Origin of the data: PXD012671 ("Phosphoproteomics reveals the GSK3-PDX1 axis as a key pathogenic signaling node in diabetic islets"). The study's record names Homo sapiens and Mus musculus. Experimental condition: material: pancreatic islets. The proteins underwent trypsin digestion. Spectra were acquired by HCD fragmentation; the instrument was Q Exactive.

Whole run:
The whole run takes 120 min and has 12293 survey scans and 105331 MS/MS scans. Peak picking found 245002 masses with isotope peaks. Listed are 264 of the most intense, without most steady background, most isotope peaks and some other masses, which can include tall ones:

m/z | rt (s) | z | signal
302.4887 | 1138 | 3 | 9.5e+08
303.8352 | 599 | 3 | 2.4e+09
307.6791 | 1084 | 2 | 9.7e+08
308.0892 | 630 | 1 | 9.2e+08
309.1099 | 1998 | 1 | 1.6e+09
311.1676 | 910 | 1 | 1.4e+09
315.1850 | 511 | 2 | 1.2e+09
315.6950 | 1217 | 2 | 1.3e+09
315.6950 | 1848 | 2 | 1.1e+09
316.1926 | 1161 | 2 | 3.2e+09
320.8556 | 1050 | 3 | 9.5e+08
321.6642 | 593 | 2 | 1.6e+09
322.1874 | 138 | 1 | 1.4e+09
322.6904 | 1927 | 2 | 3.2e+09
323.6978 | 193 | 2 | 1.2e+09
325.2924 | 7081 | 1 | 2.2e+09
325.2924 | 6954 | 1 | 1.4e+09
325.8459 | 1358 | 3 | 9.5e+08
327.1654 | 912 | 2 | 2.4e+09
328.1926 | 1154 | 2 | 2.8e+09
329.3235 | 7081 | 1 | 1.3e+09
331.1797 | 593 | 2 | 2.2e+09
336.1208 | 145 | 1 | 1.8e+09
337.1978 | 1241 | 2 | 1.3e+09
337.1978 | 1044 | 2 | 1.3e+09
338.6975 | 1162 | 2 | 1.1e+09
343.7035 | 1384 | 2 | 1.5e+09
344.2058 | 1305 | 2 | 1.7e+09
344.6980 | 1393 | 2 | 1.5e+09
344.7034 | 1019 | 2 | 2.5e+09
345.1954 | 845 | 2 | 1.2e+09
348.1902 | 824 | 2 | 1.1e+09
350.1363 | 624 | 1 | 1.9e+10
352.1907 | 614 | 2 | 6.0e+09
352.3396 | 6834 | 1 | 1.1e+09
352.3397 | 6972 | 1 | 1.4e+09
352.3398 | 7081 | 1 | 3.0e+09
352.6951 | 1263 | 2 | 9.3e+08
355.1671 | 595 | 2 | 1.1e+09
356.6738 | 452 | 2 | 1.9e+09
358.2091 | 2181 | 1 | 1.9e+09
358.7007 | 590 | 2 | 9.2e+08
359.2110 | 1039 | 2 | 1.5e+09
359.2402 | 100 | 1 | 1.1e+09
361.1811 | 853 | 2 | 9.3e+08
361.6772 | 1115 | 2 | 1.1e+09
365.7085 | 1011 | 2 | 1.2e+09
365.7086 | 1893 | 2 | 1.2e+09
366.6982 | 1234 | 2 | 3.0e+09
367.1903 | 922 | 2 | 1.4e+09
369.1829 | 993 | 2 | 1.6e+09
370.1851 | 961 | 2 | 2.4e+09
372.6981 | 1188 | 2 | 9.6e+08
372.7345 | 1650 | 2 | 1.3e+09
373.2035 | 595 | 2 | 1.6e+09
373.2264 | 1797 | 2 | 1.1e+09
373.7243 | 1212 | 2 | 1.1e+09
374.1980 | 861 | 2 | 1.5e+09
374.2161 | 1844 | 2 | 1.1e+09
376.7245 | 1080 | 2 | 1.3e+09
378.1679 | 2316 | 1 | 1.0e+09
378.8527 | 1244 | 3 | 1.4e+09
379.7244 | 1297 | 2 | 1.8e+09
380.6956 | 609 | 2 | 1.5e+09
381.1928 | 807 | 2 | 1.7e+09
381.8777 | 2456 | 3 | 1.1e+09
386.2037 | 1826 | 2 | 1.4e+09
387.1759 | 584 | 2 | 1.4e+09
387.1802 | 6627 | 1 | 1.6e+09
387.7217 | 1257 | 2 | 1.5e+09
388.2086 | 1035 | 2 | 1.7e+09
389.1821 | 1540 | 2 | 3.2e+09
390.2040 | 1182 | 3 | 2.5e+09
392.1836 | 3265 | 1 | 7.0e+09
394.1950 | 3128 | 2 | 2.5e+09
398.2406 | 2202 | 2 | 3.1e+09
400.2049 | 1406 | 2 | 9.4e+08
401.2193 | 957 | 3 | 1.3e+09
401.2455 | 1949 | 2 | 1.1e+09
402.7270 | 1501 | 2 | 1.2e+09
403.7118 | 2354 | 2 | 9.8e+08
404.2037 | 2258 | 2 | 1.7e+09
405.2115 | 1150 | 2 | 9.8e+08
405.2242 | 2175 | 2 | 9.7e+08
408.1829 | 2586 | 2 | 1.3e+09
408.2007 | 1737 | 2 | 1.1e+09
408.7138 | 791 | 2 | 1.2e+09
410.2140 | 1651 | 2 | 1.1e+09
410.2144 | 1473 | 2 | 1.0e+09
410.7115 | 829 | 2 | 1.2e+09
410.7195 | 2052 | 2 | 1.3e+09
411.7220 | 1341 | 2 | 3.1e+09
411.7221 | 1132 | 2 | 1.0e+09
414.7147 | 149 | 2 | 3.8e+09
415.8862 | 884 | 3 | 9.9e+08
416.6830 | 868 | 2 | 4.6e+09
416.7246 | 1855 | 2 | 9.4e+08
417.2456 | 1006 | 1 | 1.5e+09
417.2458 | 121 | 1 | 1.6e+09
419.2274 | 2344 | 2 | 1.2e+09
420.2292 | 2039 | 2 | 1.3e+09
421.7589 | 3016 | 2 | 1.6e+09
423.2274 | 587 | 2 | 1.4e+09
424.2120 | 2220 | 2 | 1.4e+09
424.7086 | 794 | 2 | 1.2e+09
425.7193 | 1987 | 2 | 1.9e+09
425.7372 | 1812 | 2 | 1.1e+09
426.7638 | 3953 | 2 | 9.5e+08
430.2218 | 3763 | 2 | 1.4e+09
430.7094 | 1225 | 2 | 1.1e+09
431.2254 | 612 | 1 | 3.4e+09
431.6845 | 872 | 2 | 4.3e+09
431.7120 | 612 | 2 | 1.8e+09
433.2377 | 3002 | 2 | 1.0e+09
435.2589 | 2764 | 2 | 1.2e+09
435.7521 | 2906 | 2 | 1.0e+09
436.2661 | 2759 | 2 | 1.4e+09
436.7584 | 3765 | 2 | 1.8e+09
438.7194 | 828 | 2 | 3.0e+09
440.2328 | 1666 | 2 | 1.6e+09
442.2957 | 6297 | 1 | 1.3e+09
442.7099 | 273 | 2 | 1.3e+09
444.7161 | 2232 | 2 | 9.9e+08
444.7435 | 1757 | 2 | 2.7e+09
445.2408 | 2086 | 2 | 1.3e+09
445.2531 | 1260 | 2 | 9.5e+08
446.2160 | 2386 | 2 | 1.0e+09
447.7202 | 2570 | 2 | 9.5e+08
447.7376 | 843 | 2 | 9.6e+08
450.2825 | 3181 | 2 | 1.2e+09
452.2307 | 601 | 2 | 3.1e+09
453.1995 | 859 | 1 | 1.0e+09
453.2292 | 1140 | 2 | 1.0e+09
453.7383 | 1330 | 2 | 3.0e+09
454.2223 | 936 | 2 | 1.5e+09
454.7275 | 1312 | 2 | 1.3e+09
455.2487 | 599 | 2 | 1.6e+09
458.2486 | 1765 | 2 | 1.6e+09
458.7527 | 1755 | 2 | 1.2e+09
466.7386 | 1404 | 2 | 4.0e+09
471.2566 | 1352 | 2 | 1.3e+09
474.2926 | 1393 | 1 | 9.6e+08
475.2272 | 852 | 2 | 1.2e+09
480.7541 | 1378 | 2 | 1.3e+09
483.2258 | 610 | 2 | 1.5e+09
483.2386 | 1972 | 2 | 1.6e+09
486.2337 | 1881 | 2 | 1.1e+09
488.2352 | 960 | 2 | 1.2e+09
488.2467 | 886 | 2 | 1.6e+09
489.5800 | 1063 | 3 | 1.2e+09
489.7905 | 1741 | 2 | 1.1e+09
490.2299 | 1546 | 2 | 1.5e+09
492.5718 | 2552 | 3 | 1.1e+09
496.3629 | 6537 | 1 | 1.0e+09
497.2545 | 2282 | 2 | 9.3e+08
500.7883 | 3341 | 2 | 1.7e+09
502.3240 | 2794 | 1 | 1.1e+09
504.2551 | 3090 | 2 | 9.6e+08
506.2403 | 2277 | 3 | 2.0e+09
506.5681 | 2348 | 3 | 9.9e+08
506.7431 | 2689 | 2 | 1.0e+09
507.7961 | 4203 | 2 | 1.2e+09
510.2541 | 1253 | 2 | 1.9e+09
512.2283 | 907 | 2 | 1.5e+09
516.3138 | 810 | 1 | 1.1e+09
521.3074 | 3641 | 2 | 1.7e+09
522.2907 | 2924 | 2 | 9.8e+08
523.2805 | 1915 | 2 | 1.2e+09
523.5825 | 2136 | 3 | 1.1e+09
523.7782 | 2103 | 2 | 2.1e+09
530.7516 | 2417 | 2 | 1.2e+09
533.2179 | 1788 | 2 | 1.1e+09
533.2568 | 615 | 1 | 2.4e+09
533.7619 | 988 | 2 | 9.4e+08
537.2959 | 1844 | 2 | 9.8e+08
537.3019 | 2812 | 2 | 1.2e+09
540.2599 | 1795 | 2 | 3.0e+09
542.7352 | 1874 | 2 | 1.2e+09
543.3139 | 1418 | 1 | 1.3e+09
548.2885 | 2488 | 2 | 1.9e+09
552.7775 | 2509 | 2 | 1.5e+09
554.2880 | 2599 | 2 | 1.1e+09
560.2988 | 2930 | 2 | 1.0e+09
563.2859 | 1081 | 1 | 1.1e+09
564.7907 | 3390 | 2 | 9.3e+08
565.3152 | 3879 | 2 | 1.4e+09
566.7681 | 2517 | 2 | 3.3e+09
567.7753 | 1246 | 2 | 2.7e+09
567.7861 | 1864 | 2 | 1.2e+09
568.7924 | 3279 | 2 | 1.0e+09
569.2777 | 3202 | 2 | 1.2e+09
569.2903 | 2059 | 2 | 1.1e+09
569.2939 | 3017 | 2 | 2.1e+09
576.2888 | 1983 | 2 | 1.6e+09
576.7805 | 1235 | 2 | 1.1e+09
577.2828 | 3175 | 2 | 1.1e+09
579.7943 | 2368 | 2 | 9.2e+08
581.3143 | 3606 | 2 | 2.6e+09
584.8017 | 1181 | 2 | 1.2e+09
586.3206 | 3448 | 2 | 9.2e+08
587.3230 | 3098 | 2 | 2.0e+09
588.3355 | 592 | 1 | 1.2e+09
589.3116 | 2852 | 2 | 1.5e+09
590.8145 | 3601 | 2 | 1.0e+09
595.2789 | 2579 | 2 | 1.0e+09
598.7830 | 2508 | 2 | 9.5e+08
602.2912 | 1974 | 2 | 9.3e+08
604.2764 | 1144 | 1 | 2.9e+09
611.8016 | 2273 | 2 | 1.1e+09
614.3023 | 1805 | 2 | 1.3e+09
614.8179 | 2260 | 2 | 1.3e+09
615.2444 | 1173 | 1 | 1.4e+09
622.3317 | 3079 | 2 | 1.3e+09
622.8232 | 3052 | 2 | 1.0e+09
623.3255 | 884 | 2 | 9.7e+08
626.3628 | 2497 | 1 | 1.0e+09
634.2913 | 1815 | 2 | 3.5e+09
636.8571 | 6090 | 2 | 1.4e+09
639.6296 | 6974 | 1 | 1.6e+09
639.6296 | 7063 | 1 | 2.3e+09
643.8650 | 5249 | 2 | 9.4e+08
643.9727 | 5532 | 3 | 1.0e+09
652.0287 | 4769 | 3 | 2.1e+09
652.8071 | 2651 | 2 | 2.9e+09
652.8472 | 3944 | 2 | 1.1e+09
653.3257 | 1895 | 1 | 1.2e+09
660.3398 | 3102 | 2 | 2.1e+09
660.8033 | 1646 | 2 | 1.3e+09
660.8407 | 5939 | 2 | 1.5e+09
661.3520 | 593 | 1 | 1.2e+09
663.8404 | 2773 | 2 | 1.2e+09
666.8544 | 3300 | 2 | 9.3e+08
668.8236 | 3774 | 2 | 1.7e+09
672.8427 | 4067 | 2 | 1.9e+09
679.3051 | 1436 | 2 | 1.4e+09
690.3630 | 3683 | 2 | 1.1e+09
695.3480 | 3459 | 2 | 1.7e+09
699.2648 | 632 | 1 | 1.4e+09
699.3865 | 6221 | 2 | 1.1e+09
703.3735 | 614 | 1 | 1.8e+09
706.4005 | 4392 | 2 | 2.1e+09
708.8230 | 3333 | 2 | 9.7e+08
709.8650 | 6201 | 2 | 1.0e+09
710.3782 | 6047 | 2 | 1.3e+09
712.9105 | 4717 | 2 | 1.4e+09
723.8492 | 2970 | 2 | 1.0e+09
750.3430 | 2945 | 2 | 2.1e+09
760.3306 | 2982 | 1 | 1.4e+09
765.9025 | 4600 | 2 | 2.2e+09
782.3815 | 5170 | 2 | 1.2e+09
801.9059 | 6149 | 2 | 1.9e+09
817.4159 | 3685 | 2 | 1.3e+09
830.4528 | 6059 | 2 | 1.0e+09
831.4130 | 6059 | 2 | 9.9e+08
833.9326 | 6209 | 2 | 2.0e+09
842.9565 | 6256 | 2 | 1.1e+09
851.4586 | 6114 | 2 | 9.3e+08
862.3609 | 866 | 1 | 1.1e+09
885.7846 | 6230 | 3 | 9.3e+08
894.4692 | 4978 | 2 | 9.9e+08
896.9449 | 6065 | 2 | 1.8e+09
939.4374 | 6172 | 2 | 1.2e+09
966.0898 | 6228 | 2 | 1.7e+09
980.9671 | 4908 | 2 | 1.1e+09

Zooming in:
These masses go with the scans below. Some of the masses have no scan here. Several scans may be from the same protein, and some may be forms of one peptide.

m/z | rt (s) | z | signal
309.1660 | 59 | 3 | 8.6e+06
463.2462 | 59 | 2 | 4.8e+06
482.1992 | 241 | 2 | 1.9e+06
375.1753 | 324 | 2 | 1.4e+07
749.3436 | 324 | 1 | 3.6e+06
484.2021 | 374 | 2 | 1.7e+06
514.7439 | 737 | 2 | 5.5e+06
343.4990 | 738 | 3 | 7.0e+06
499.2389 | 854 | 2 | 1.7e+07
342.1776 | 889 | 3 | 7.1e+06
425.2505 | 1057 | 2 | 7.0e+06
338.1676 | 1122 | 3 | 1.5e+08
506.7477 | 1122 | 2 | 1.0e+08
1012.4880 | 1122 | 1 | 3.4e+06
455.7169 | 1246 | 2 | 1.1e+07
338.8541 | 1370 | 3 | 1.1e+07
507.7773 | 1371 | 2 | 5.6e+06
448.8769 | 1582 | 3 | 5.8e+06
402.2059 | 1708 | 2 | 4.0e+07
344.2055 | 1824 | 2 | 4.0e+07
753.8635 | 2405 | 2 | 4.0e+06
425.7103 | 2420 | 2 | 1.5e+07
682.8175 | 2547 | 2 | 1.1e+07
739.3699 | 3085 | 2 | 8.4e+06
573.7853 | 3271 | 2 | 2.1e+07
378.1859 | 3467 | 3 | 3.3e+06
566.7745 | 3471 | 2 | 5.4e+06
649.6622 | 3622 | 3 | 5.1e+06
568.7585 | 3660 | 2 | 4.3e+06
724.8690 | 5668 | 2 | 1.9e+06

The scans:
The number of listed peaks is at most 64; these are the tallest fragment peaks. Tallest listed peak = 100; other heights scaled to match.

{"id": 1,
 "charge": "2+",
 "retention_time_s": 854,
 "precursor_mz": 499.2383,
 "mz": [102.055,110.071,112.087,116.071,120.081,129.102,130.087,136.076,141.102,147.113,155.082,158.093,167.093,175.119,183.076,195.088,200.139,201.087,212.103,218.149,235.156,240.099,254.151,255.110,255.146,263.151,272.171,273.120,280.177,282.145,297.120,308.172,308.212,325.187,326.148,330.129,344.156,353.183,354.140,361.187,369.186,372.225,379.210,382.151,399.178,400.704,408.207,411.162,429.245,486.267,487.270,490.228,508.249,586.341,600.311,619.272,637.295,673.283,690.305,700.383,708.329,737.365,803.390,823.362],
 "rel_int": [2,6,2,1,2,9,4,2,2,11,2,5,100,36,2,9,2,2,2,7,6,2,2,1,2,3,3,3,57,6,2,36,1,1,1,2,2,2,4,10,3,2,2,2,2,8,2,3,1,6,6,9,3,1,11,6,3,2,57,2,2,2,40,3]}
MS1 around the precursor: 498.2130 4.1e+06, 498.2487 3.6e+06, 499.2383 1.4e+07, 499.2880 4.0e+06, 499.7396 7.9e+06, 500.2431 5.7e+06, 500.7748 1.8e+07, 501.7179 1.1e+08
Top hit: HLQEAEDR (confidence 0.30); or HLQEEADR (confidence 0.05)
The order of two neighbouring residues is in doubt.
Fragment annotation for the leading candidate:
102.055 → immonium E
110.071 → immonium H
112.087 → immonium R-NH3
158.093 → y1-NH3
175.119 → y1
273.120 → y2-NH3
379.210 → b3
490.228 → y4
508.249 → b4
619.272 → y5
708.329 → b6
823.362 → b7

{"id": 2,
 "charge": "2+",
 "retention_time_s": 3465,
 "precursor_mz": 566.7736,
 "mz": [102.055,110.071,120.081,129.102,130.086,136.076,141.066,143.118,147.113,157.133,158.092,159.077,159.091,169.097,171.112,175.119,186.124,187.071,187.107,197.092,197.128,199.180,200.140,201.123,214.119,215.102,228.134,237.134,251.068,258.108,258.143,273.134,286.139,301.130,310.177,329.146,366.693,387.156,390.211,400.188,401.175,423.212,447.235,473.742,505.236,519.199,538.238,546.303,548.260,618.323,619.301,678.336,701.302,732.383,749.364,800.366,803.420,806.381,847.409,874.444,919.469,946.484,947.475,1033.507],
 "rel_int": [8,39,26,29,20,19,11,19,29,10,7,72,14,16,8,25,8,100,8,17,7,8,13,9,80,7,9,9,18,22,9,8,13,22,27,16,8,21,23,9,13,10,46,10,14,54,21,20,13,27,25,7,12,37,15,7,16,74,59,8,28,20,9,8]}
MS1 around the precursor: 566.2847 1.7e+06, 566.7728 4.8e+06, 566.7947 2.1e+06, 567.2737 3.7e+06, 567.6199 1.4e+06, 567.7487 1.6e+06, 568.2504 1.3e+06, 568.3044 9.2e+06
Top hit: DAVDWVHYK (confidence 0.99)
Fragment annotation:
110.071 → immonium H
129.102 → y1-H2O
130.086 → y1-NH3
136.076 → immonium Y
147.113 → y1
159.077 → a2
159.091 → immonium W
187.071 → b2
258.143 → a3
286.139 → b3
310.177 → y2
366.693 → y5²⁺
423.212 → internal WVH
447.235 → y3
473.742 → y7²⁺
538.238 → internal DWVH
546.303 → y4
732.383 → y5
847.409 → y6
946.484 → y7

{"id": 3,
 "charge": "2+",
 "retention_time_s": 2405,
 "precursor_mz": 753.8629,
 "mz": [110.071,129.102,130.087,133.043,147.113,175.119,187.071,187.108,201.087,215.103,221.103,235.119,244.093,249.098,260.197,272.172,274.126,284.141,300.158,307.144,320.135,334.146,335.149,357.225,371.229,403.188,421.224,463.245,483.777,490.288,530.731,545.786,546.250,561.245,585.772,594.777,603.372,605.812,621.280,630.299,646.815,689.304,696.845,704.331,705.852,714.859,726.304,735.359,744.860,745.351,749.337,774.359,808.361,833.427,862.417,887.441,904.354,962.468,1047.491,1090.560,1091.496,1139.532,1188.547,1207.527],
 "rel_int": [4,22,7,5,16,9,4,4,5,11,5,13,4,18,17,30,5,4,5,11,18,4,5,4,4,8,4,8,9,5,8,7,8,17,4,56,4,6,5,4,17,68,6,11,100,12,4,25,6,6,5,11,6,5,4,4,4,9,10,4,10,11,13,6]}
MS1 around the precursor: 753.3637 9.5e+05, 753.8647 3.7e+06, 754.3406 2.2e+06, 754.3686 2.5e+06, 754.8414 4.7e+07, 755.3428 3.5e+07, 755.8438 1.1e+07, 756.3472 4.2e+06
Top hit: VDSDKEDDITELK (confidence 0.99)
Fragment annotation:
129.102 → y1-H2O
130.087 → y1-NH3
147.113 → y1
187.108 → a2
215.103 → b2
260.197 → y2
371.229 → y3-H2O
490.288 → y4
545.786 → y9²⁺
603.372 → y5
646.815 → y11²⁺
704.331 → y12²⁺
744.860 → precursor-H2O²⁺
745.351 → precursor-NH3²⁺
833.427 → y7
904.354 → b8
962.468 → y8
1090.560 → y9

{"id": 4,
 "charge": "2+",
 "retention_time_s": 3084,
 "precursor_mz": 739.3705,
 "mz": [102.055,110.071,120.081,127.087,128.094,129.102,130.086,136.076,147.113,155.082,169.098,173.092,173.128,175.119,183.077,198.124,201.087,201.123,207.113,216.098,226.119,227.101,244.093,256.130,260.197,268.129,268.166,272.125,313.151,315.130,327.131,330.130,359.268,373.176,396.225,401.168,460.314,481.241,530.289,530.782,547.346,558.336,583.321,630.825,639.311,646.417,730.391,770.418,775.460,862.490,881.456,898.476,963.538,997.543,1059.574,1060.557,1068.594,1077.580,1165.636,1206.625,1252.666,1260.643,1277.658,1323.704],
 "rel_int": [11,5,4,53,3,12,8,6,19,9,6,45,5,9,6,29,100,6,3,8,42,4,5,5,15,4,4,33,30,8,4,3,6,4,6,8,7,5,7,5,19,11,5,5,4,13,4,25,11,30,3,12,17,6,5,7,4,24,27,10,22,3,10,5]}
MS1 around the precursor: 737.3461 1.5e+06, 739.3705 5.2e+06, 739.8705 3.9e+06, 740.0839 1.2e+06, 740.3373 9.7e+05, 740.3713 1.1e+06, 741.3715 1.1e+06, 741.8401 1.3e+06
Top hit: AEAENTSEVSTVLK (confidence 0.99)
Fragment annotation:
102.055 → immonium E
129.102 → y1-H2O
130.086 → y1-NH3
147.113 → y1
173.092 → a2
173.128 → internal TV-CO
183.077 → b2-H2O
201.087 → b2
201.123 → internal TV
216.098 → internal NT
244.093 → internal EN
260.197 → y2
272.125 → b3
315.130 → internal AEN
330.130 → internal EAE
359.268 → y3
373.176 → a4
401.168 → b4
460.314 → y4
530.289 → y10-H2O²⁺
530.782 → y10-NH3²⁺
547.346 → y5
630.825 → y12-NH3²⁺
646.417 → y6
775.460 → y7
862.490 → y8
963.538 → y9
1059.574 → y10-H2O
1060.557 → y10-NH3
1077.580 → y10
1206.625 → y11
1260.643 → y12-NH3
1277.658 → y12

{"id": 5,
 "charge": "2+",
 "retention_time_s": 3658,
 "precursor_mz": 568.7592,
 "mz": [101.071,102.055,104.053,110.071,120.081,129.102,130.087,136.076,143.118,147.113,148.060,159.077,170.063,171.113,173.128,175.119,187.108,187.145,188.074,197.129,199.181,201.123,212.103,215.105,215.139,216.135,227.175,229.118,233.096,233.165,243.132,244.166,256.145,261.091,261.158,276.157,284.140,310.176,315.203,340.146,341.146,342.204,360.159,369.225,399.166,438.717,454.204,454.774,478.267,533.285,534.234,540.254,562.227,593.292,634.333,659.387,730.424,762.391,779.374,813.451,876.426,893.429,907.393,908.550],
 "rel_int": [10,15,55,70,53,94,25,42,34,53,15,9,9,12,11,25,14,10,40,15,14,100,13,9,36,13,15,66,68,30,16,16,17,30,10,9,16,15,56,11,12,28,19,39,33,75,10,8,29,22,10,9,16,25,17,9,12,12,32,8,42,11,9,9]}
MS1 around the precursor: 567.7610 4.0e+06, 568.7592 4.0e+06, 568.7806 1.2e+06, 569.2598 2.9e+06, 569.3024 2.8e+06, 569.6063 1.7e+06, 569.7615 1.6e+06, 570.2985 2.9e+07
Top hit: MEPWDYPAK (confidence 0.99)
Fragment annotation:
102.055 → immonium E
104.053 → immonium M
129.102 → y1-H2O
130.087 → y1-NH3
136.076 → immonium Y
147.113 → y1
201.123 → y2-NH3
233.096 → a2
261.091 → b2
315.203 → y3
399.166 → internal PWD
438.717 → y7²⁺
478.267 → y4
562.227 → internal PWDY
593.292 → y5
779.374 → y6
876.426 → y7

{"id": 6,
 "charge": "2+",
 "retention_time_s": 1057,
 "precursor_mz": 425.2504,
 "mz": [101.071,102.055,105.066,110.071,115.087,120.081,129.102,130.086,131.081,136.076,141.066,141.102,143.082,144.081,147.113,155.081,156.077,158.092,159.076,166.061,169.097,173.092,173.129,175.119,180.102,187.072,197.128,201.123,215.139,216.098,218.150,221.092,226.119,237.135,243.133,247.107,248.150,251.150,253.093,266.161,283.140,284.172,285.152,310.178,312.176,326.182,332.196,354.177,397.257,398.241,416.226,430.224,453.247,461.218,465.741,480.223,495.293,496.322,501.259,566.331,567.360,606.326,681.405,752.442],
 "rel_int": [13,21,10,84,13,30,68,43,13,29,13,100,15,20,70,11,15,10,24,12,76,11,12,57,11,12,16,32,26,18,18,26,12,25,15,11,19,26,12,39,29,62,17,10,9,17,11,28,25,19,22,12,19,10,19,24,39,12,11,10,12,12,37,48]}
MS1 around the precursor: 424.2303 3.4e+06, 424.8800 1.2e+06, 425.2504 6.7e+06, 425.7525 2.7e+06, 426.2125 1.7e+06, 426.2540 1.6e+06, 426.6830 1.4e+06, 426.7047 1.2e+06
Top hit: PANAVLHK (confidence 0.90); or GAPLNIHK (confidence 0.05)
Another sequence also explains some of the peaks.
Fragment annotation for the leading candidate:
110.071 → immonium H
129.102 → y1-H2O
130.086 → y1-NH3
141.102 → a2
147.113 → y1
169.097 → b2
251.150 → internal LH
266.161 → y2-H2O
283.140 → b3
284.172 → y2
326.182 → a4
354.177 → b4
397.257 → y3
398.241 → internal NAVL
453.247 → b5
496.322 → y4
566.331 → b6
567.360 → y5
681.405 → y6
752.442 → y7

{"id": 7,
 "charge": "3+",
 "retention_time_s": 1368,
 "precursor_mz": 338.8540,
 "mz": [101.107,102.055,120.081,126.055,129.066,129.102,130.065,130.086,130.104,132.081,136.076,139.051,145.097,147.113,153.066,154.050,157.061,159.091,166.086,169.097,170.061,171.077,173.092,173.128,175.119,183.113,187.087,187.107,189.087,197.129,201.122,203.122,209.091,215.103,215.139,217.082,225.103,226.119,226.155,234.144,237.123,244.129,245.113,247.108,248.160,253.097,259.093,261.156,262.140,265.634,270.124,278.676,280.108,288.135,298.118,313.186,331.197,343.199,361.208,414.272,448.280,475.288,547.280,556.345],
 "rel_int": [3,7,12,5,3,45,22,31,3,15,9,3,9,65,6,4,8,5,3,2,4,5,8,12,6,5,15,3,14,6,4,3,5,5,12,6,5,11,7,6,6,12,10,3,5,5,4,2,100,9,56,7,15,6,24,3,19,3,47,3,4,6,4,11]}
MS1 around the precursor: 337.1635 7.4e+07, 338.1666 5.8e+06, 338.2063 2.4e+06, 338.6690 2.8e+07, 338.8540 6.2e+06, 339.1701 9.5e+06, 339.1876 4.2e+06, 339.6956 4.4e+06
Top hit: SEEIPKPSK (confidence 0.99)
Fragment annotation:
101.107 → immonium K
102.055 → immonium E
129.102 → y1-H2O
130.086 → y1-NH3
130.104 → y1-H2O 13C
147.113 → y1
189.087 → a2
217.082 → b2
234.144 → y2
278.676 → y5²⁺
313.186 → y3-H2O
331.197 → y3
556.345 → y5

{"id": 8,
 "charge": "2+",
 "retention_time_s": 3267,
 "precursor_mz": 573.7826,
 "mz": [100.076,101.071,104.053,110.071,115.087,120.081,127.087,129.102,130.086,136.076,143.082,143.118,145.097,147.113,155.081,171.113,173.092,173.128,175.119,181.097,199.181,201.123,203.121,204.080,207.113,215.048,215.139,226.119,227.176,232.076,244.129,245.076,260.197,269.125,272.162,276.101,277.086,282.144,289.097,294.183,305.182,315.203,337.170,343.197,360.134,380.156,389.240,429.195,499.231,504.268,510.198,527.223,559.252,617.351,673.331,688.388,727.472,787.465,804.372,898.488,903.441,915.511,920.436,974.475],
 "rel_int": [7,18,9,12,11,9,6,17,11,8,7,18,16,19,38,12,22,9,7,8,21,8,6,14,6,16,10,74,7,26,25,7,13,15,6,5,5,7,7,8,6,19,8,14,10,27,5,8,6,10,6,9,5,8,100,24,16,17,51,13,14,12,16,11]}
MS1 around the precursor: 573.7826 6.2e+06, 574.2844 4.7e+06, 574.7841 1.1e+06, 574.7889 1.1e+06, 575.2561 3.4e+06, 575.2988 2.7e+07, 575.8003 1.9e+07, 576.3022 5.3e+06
Top hit: ATAVMPD[Dehydrated]GQFK (confidence 0.85)
Fragment annotation:
101.071 → immonium Q
104.053 → immonium M
120.081 → immonium F
129.102 → y1-H2O
130.086 → y1-NH3
143.118 → internal AV-CO
145.097 → a2
147.113 → y1
155.081 → b2-H2O
171.113 → internal AV
173.092 → b2
226.119 → b3-H2O
244.129 → b3
272.162 → internal TAV
294.183 → y2
315.203 → a4
337.170 → y6²⁺
343.197 → b4
380.156 → internal PD[Dehydrated]GQ
527.223 → internal PD[Dehydrated]GQF
559.252 → y5-NH3
673.331 → y6
804.372 → y7
903.441 → y8
974.475 → y9

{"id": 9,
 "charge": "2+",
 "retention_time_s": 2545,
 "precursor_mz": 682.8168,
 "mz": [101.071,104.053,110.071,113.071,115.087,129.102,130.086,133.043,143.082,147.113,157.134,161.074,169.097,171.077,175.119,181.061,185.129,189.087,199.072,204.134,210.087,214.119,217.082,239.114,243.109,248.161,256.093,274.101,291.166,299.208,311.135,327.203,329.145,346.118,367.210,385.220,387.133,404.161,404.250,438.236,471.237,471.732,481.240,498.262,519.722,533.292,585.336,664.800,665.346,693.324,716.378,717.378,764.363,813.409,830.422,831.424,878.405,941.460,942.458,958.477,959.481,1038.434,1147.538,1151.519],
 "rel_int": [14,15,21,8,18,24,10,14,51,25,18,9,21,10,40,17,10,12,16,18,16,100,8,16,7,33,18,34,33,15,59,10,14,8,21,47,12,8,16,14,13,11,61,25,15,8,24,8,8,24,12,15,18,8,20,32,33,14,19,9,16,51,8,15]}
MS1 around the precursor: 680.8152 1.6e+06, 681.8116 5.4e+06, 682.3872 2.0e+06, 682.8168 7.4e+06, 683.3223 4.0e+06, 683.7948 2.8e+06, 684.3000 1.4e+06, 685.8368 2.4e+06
Top hit: AAALC[Carbamidomethyl]NAC[Carbamidomethyl]ELSGK (confidence 0.99)
Fragment annotation:
115.087 → a2
129.102 → y1-H2O
130.086 → y1-NH3
133.043 → immonium C(cam)
143.082 → b2
147.113 → y1
204.134 → y2
214.119 → b3
291.166 → y3
299.208 → a4
327.203 → b4
346.118 → internal C[Carbamidomethyl]NA
404.250 → y4
519.722 → y9²⁺
533.292 → y5
693.324 → y6
764.363 → y7
878.405 → y8
1038.434 → y9
1151.519 → y10

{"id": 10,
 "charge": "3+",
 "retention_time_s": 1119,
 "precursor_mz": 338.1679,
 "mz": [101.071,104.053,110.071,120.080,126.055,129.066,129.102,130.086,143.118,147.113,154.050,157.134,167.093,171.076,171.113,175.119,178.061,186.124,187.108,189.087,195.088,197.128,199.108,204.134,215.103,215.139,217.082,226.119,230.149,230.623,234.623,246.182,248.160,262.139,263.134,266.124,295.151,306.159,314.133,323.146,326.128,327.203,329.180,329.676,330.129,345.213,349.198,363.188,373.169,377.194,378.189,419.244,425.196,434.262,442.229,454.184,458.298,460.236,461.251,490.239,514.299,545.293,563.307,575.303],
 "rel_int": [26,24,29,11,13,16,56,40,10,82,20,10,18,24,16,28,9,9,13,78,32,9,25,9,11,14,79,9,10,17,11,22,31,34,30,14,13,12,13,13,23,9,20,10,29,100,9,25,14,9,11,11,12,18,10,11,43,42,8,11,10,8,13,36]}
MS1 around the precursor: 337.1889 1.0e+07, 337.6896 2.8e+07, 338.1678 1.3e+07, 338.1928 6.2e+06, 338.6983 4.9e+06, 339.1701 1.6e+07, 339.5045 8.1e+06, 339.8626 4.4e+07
Top hit: GAGHMVPTDK (confidence 0.99)
Fragment annotation:
101.071 → a2
104.053 → immonium M
110.071 → immonium H
129.066 → b2
129.102 → y1-H2O
130.086 → y1-NH3
147.113 → y1
230.623 → y4²⁺
262.139 → y2
266.124 → internal AGH
295.151 → a4
314.133 → internal PTD
323.146 → b4
326.128 → internal GHM
363.188 → y3
425.196 → internal GHMV
442.229 → y4-H2O
454.184 → b5
460.236 → y4

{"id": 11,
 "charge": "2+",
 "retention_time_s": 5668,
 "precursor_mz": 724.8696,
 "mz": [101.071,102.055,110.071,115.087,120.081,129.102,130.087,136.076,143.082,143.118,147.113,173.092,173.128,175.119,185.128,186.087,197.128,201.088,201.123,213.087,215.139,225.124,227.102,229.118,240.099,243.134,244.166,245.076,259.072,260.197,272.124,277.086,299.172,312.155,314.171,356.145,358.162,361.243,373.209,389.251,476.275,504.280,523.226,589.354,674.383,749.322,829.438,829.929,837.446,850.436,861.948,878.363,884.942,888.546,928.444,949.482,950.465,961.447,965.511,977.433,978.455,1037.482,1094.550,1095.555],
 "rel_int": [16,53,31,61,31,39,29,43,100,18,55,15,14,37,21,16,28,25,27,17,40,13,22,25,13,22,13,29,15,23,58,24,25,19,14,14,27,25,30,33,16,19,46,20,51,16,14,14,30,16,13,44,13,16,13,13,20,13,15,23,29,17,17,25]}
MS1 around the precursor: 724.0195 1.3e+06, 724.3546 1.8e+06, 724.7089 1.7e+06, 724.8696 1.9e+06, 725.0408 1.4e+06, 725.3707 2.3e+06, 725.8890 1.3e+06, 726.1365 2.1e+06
Top hit: QGILSFDLSDPEK (confidence 0.90)
Fragment annotation:
101.071 → a1
102.055 → immonium E
120.081 → immonium F
129.102 → y1-H2O
130.087 → y1-NH3
147.113 → y1
186.087 → b2
299.172 → b3
373.209 → y3
1037.482 → y9
Likely interfering peptide: HNGVDPEEVVEQYGIDTIR, charge 3, m/z 724.02; its peaks: y1 175.119, y3 389.251, y4 504.280, b5 523.226, y6 674.383, b7 749.322, y7 837.446, b8 878.363, y8 965.511, b9 977.433, y9 1094.550

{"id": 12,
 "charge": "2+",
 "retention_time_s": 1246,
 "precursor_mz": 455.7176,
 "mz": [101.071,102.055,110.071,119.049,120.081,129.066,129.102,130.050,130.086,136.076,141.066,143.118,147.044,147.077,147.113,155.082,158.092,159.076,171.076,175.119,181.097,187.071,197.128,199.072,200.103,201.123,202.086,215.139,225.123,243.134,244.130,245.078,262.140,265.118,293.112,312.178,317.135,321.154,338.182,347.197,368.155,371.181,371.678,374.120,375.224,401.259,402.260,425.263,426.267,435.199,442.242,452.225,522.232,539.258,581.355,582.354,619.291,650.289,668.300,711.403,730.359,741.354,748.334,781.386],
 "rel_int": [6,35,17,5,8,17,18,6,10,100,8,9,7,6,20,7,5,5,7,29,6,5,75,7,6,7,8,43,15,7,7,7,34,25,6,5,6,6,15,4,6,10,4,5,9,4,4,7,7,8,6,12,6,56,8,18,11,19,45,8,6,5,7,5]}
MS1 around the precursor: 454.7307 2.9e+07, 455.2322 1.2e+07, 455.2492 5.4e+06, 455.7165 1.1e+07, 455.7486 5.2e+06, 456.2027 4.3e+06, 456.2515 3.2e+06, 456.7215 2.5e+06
Top hit: ELESNYR (confidence 0.99)
Fragment annotation:
102.055 → a1
136.076 → immonium Y
158.092 → y1-NH3
175.119 → y1
215.139 → a2
225.123 → b2-H2O
243.134 → b2
321.154 → y2-NH3
338.182 → y2
435.199 → y3-NH3
452.225 → y3
522.232 → y4-NH3
539.258 → y4
650.289 → y5-H2O
668.300 → y5
781.386 → y6

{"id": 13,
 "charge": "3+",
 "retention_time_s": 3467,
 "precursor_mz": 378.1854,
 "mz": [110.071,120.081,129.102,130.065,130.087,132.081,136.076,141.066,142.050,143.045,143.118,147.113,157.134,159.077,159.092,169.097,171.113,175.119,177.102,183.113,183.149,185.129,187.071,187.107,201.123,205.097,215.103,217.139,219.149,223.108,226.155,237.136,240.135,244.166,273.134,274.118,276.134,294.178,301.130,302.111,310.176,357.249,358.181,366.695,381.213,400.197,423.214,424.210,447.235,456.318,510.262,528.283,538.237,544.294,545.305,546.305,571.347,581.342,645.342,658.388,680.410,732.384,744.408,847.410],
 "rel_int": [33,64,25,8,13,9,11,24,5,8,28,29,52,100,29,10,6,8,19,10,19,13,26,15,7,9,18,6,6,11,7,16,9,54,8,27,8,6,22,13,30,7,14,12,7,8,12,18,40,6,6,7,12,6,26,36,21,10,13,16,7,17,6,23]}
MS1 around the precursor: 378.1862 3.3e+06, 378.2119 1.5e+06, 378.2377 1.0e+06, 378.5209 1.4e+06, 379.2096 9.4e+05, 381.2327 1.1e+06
Same neutral mass as scan 2, at another charge and at about the same time. Recurring here: that scan's b2, y1, y2, y3, y4, y5, y5²⁺ and y6.
Top hit: DAVDWVHYK (confidence 0.99)
Fragment annotation:
110.071 → immonium H
129.102 → y1-H2O
130.087 → y1-NH3
136.076 → immonium Y
147.113 → y1
159.077 → a2
159.092 → immonium W
187.071 → b2
310.176 → y2
358.181 → y5-NH3²⁺
366.695 → y5²⁺
400.197 → internal VHY
423.214 → internal WVH
424.210 → y6²⁺
447.235 → y3
538.237 → internal DWVH
546.305 → y4
732.384 → y5
847.410 → y6

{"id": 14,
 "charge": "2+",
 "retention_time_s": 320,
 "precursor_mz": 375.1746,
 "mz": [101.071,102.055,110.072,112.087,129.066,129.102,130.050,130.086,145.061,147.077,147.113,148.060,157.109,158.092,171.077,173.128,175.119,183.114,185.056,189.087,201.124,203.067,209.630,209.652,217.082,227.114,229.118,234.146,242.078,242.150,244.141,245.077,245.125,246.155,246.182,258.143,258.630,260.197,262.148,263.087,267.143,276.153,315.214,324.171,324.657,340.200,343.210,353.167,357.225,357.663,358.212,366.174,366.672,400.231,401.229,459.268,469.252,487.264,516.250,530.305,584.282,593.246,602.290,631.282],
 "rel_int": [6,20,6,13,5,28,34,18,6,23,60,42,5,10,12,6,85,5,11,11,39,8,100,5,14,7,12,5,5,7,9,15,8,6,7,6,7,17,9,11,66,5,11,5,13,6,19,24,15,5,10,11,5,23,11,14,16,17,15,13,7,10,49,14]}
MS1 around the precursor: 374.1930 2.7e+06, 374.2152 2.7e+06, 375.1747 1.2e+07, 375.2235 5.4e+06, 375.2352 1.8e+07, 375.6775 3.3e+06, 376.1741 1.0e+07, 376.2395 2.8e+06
Top hit: RSVGSDE (confidence 0.99)
Fragment annotation:
102.055 → immonium E
112.087 → immonium R-NH3
130.050 → y1-H2O
148.060 → y1
227.114 → b2-NH3
244.141 → b2
245.077 → y2-H2O
263.087 → y2
315.214 → a3
343.210 → b3
366.174 → precursor-H2O²⁺
400.231 → b4
459.268 → a5
469.252 → b5-H2O
487.264 → b5
584.282 → b6-H2O
593.246 → y6
602.290 → b6

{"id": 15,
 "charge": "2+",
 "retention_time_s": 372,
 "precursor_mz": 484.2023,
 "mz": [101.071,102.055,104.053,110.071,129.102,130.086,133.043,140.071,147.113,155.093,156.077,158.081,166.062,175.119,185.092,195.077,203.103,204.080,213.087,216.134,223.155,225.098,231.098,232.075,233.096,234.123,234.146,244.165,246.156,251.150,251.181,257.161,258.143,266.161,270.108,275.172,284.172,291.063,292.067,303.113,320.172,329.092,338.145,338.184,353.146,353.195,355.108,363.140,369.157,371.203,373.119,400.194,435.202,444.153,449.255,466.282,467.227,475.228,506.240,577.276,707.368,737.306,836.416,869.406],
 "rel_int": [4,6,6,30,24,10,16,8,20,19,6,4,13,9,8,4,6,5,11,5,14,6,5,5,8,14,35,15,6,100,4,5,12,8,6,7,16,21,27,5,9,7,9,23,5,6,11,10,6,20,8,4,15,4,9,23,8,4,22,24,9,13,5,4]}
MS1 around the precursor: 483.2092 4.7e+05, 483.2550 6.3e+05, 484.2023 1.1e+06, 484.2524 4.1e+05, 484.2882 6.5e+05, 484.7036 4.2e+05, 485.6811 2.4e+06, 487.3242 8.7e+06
Top hit: ETC[Carbamidomethyl]AAC[Carbamidomethyl]QK (confidence 0.99)
Fragment annotation:
101.071 → immonium Q
102.055 → a1
129.102 → y1-H2O
130.086 → y1-NH3
133.043 → immonium C(cam)
147.113 → y1
203.103 → a2
213.087 → b2-H2O
231.098 → b2
257.161 → y2-H2O
258.143 → y2-NH3
275.172 → y2
303.113 → internal C[Carbamidomethyl]AA
369.157 → y6²⁺
373.119 → b3-H2O
435.202 → y3
444.153 → b4-H2O
506.240 → y4
577.276 → y5
737.306 → y6

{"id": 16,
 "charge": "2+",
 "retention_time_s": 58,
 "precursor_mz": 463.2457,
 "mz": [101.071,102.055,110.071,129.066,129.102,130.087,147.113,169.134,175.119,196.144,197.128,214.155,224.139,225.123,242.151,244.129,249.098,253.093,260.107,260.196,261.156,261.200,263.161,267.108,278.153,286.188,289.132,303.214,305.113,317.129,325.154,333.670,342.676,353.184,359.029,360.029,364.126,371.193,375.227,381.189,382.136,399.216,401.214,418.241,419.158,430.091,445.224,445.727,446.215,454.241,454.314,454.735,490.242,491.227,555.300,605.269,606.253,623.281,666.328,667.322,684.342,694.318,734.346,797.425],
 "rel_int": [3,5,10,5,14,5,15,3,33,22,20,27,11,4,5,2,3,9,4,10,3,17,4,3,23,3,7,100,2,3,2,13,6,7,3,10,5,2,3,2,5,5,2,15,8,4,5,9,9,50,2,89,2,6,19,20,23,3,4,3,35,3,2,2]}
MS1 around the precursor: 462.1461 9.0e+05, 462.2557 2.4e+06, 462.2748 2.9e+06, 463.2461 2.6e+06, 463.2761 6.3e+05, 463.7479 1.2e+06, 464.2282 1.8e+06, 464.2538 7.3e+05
Top hit: QIEHDKR (confidence 0.99)
Fragment annotation:
101.071 → a1
102.055 → immonium E
110.071 → immonium H
175.119 → y1
214.155 → a2
224.139 → b2-H2O
225.123 → b2-NH3
242.151 → b2
244.129 → internal DK
249.098 → internal EH-H2O
253.093 → internal HD
267.108 → internal EH
278.153 → y4²⁺
286.188 → y2-NH3
303.214 → y2
333.670 → y5-H2O²⁺
342.676 → y5²⁺
353.184 → b3-H2O
364.126 → internal EHD-H2O
371.193 → b3
381.189 → internal HDK
382.136 → internal EHD
399.216 → y6²⁺
401.214 → y3-NH3
418.241 → y3
454.241 → precursor-H2O²⁺
454.735 → precursor-NH3²⁺
490.242 → b4-H2O
491.227 → b4-NH3
555.300 → y4
605.269 → b5-H2O
606.253 → b5-NH3
623.281 → b5
666.328 → y5-H2O
667.322 → y5-NH3
684.342 → y5
734.346 → b6-NH3
797.425 → y6

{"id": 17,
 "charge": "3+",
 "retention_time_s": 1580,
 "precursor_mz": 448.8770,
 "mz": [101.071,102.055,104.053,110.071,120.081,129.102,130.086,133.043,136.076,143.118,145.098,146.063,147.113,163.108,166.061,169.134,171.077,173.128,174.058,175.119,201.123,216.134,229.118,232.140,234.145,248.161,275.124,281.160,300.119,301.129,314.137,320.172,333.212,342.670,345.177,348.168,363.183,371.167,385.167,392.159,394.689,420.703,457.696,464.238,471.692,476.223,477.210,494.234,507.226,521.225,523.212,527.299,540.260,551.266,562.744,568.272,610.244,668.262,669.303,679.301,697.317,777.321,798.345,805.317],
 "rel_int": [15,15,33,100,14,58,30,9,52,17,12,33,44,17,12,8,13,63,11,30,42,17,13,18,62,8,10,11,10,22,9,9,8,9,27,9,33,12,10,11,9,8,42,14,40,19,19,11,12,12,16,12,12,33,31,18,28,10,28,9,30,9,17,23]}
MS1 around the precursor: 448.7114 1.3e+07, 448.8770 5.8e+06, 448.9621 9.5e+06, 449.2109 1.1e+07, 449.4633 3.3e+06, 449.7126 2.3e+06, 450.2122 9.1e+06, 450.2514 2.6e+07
Top hit: QVHEIQSC[Carbamidomethyl]MGR (confidence 0.99)
Fragment annotation:
101.071 → a1
102.055 → immonium E
104.053 → immonium M
110.071 → immonium H
133.043 → immonium C(cam)
175.119 → y1
232.140 → y2
348.168 → b3-NH3
363.183 → y3
476.223 → b4-H2O
477.210 → b4-NH3
494.234 → b4
523.212 → y4
610.244 → y5

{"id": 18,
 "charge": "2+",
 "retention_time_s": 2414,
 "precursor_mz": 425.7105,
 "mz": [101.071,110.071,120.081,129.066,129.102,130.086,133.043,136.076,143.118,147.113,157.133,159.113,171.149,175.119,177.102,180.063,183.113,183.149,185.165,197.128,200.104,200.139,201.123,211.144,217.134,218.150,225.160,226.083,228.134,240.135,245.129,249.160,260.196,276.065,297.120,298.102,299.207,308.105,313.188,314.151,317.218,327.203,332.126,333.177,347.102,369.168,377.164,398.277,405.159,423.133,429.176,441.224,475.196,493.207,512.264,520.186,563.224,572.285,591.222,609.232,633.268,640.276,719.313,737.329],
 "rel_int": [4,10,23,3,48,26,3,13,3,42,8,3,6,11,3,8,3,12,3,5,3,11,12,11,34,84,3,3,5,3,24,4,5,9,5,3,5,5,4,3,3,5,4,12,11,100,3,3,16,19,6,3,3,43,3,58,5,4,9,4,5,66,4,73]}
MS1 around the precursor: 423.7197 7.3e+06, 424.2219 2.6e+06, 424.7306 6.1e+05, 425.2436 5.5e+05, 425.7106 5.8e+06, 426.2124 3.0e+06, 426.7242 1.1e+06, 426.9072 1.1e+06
Top hit: IPFC[Carbamidomethyl]DAK (confidence 0.99)
Fragment annotation:
120.081 → immonium F
129.102 → y1-H2O
130.086 → y1-NH3
133.043 → immonium C(cam)
147.113 → y1
183.149 → a2
200.139 → y2-H2O
201.123 → y2-NH3
211.144 → b2
217.134 → internal PF-CO
218.150 → y2
245.129 → internal PF
276.065 → internal C[Carbamidomethyl]D
308.105 → internal FC[Carbamidomethyl]
333.177 → y3
347.102 → internal C[Carbamidomethyl]DA
369.168 → y6²⁺
405.159 → internal PFC[Carbamidomethyl]
423.133 → internal FC[Carbamidomethyl]D
475.196 → y4-H2O
493.207 → y4
520.186 → internal PFC[Carbamidomethyl]D
591.222 → internal PFC[Carbamidomethyl]DA
633.268 → b5
640.276 → y5
719.313 → y6-H2O
737.329 → y6

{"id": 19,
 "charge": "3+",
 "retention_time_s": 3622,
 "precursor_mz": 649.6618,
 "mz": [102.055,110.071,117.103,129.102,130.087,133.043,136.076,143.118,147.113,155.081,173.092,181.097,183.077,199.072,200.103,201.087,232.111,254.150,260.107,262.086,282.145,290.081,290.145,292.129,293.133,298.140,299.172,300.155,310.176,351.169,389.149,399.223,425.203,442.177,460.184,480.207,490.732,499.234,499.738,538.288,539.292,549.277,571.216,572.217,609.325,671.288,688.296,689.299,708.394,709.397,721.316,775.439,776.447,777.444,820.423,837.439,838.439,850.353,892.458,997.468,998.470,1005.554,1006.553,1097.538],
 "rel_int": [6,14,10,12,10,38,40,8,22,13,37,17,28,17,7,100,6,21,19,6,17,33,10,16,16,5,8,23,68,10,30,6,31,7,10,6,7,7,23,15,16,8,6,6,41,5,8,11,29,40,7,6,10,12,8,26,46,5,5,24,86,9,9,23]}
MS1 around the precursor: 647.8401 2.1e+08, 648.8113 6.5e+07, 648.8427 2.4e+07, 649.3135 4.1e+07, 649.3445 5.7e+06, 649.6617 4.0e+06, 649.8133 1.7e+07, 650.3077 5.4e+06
Top hit: AQLHVQGLLHEAGSTDDR (confidence 0.60); or IHNLGLNC[Carbamidomethyl]SSQLADLYK as its M+1 isotope (confidence 0.10)
Another sequence also explains some of the peaks.
Fragment annotation for the leading candidate:
102.055 → immonium E
110.071 → immonium H
183.077 → b2-NH3
200.103 → b2
290.145 → y2
721.316 → y7
820.423 → b16-H2O²⁺
850.353 → y8

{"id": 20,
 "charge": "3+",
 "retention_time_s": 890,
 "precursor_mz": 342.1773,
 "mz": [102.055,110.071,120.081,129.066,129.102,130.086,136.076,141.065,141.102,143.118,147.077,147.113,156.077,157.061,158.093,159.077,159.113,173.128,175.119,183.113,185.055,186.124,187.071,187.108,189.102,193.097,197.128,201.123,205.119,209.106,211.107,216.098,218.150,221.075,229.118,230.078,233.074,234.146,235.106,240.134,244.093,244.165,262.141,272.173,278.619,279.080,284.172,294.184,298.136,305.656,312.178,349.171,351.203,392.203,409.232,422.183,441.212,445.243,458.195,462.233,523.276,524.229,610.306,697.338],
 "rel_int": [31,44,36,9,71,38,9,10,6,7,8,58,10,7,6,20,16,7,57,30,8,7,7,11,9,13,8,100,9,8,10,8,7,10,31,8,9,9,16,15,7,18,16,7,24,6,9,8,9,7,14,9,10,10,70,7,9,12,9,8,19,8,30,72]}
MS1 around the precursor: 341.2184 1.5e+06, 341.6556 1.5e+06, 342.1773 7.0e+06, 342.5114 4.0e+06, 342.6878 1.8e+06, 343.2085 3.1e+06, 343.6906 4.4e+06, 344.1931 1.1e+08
Top hit: VEVSSNPHR (confidence 0.99)
Fragment annotation:
102.055 → immonium E
110.071 → immonium H
158.093 → y1-NH3
159.113 → internal VS-CO
175.119 → y1
187.108 → internal VS
201.123 → a2
205.119 → y3²⁺
211.107 → b2-H2O
229.118 → b2
262.141 → y4²⁺
305.656 → y5²⁺
312.178 → y2
349.171 → y6²⁺
392.203 → y3-NH3
409.232 → y3
523.276 → y4
610.306 → y5
697.338 → y6

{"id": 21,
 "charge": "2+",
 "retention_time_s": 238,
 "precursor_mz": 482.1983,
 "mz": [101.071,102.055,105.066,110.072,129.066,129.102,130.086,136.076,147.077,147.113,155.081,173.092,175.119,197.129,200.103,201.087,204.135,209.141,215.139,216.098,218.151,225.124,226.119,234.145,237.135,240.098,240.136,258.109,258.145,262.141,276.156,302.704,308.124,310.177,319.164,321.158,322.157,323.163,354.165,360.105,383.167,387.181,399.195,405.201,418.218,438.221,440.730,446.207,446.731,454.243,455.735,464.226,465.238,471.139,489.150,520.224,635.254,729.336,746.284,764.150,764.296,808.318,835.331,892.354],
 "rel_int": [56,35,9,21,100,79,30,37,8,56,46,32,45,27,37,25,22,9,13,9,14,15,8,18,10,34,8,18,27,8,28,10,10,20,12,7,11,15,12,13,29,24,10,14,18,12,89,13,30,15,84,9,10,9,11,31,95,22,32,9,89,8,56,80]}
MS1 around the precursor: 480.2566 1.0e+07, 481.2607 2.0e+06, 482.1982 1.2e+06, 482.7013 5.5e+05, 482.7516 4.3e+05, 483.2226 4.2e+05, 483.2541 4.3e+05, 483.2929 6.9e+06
Top hit: AGAEDDEEK (confidence 0.99)
Fragment annotation:
101.071 → a2
102.055 → immonium E
129.066 → b2
129.102 → y1-H2O
130.086 → y1-NH3
147.113 → y1
173.092 → internal AE-CO
200.103 → b3
201.087 → internal AE
240.098 → internal GAE-H2O
258.109 → internal GAE
258.145 → y2-H2O
276.156 → y2
360.105 → internal EDD
405.201 → y3
489.150 → internal EDDE
520.224 → y4
635.254 → y5
746.284 → y6-H2O
764.296 → y6
835.331 → y7
892.354 → y8

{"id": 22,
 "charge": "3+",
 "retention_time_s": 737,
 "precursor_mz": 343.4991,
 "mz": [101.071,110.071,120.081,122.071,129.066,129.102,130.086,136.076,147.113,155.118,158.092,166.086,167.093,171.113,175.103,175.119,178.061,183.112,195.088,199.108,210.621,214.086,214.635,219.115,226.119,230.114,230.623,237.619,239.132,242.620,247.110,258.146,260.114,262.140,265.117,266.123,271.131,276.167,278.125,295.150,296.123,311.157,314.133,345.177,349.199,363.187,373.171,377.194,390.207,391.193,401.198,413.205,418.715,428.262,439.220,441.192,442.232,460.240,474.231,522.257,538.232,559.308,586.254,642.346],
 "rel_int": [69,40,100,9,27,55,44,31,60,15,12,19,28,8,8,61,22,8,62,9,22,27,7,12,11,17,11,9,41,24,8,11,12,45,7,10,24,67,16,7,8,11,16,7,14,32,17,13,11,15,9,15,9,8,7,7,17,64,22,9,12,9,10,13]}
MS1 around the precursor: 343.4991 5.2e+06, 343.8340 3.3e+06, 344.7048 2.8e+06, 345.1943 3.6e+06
Relative to scan 10, the neutral mass is about 15.99 Da heavier. Shared peaks include that scan's b2, y1, y2, y3, y4 and y4²⁺.
Top hit: GAGHM[Oxidation]VPTDK (confidence 0.98)
Fragment annotation:
101.071 → a2
110.071 → immonium H
129.066 → b2
129.102 → y1-H2O
130.086 → y1-NH3
147.113 → y1
158.092 → a3
230.623 → y4²⁺
262.140 → y2
266.123 → internal AGH
296.123 → internal PTD-H2O
314.133 → internal PTD
345.177 → y3-H2O
363.187 → y3
413.205 → internal VPTD
441.192 → internal GHM[Oxidation]V
442.232 → y4-H2O
460.240 → y4
559.308 → y5
642.346 → y6-CH4SO

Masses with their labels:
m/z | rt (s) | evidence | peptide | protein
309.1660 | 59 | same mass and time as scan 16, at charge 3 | QIEHDKR | RAP1GDS1
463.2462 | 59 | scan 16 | QIEHDKR | RAP1GDS1
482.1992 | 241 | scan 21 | AGAEDDEEK | ZC3H18
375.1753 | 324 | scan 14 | RSVGSDE | SSR1
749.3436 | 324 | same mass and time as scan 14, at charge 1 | RSVGSDE | SSR1
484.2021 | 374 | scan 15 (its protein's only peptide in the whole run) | ETC[Carbamidomethyl]AAC[Carbamidomethyl]QK | LIMD2 (rests on one peptide)
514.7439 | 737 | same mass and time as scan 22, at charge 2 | GAGHM[Oxidation]VPTDK | CTSA
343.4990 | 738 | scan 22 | GAGHM[Oxidation]VPTDK | CTSA
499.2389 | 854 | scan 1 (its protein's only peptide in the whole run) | HLQEAEDR (only a guess) | Tarbp1, if the peptide is right (rests on one peptide)
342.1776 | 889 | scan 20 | VEVSSNPHR | CUL7 (or a close relative)
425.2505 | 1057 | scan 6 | PANAVLHK | -
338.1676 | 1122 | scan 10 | GAGHMVPTDK | CTSA
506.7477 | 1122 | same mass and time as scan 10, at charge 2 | GAGHMVPTDK | CTSA
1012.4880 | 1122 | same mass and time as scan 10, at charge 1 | GAGHMVPTDK | CTSA
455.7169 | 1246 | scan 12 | ELESNYR | OS9
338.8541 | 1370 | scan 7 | SEEIPKPSK | PIR
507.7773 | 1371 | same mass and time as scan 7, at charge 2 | SEEIPKPSK | PIR
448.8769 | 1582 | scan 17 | QVHEIQSC[Carbamidomethyl]MGR | GOSR2
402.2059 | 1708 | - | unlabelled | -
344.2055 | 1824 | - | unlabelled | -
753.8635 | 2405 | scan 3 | VDSDKEDDITELK | RAP1GDS1
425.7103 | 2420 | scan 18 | IPFC[Carbamidomethyl]DAK | SCD5
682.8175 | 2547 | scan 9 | AAALC[Carbamidomethyl]NAC[Carbamidomethyl]ELSGK | TRAPPC11
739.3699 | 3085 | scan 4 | AEAENTSEVSTVLK | PKN1
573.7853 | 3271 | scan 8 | ATAVMPD[Dehydrated]GQFK | PRDX1
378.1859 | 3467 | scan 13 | DAVDWVHYK | NT5C2
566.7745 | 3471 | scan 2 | DAVDWVHYK | NT5C2
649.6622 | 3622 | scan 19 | AQLHVQGLLHEAGSTDDR (uncertain) | SPNS1, if the peptide is right
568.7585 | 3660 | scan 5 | MEPWDYPAK | MRPS34
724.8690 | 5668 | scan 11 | QGILSFDLSDPEK | TRAPPC11

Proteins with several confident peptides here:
- Scans 3 and 16: 2 peptides of Rap1 GTPase-GDP dissociation stimulator 1 (RAP1GDS1, P52306). These scans cover residues 235-241 and 278-290 of its 607 residues.
- Scans 9 and 11: 2 peptides of Trafficking protein particle complex subunit 11 (TRAPPC11, Q7Z392). These scans cover residues 158-170 and 399-411 of its 1133 residues.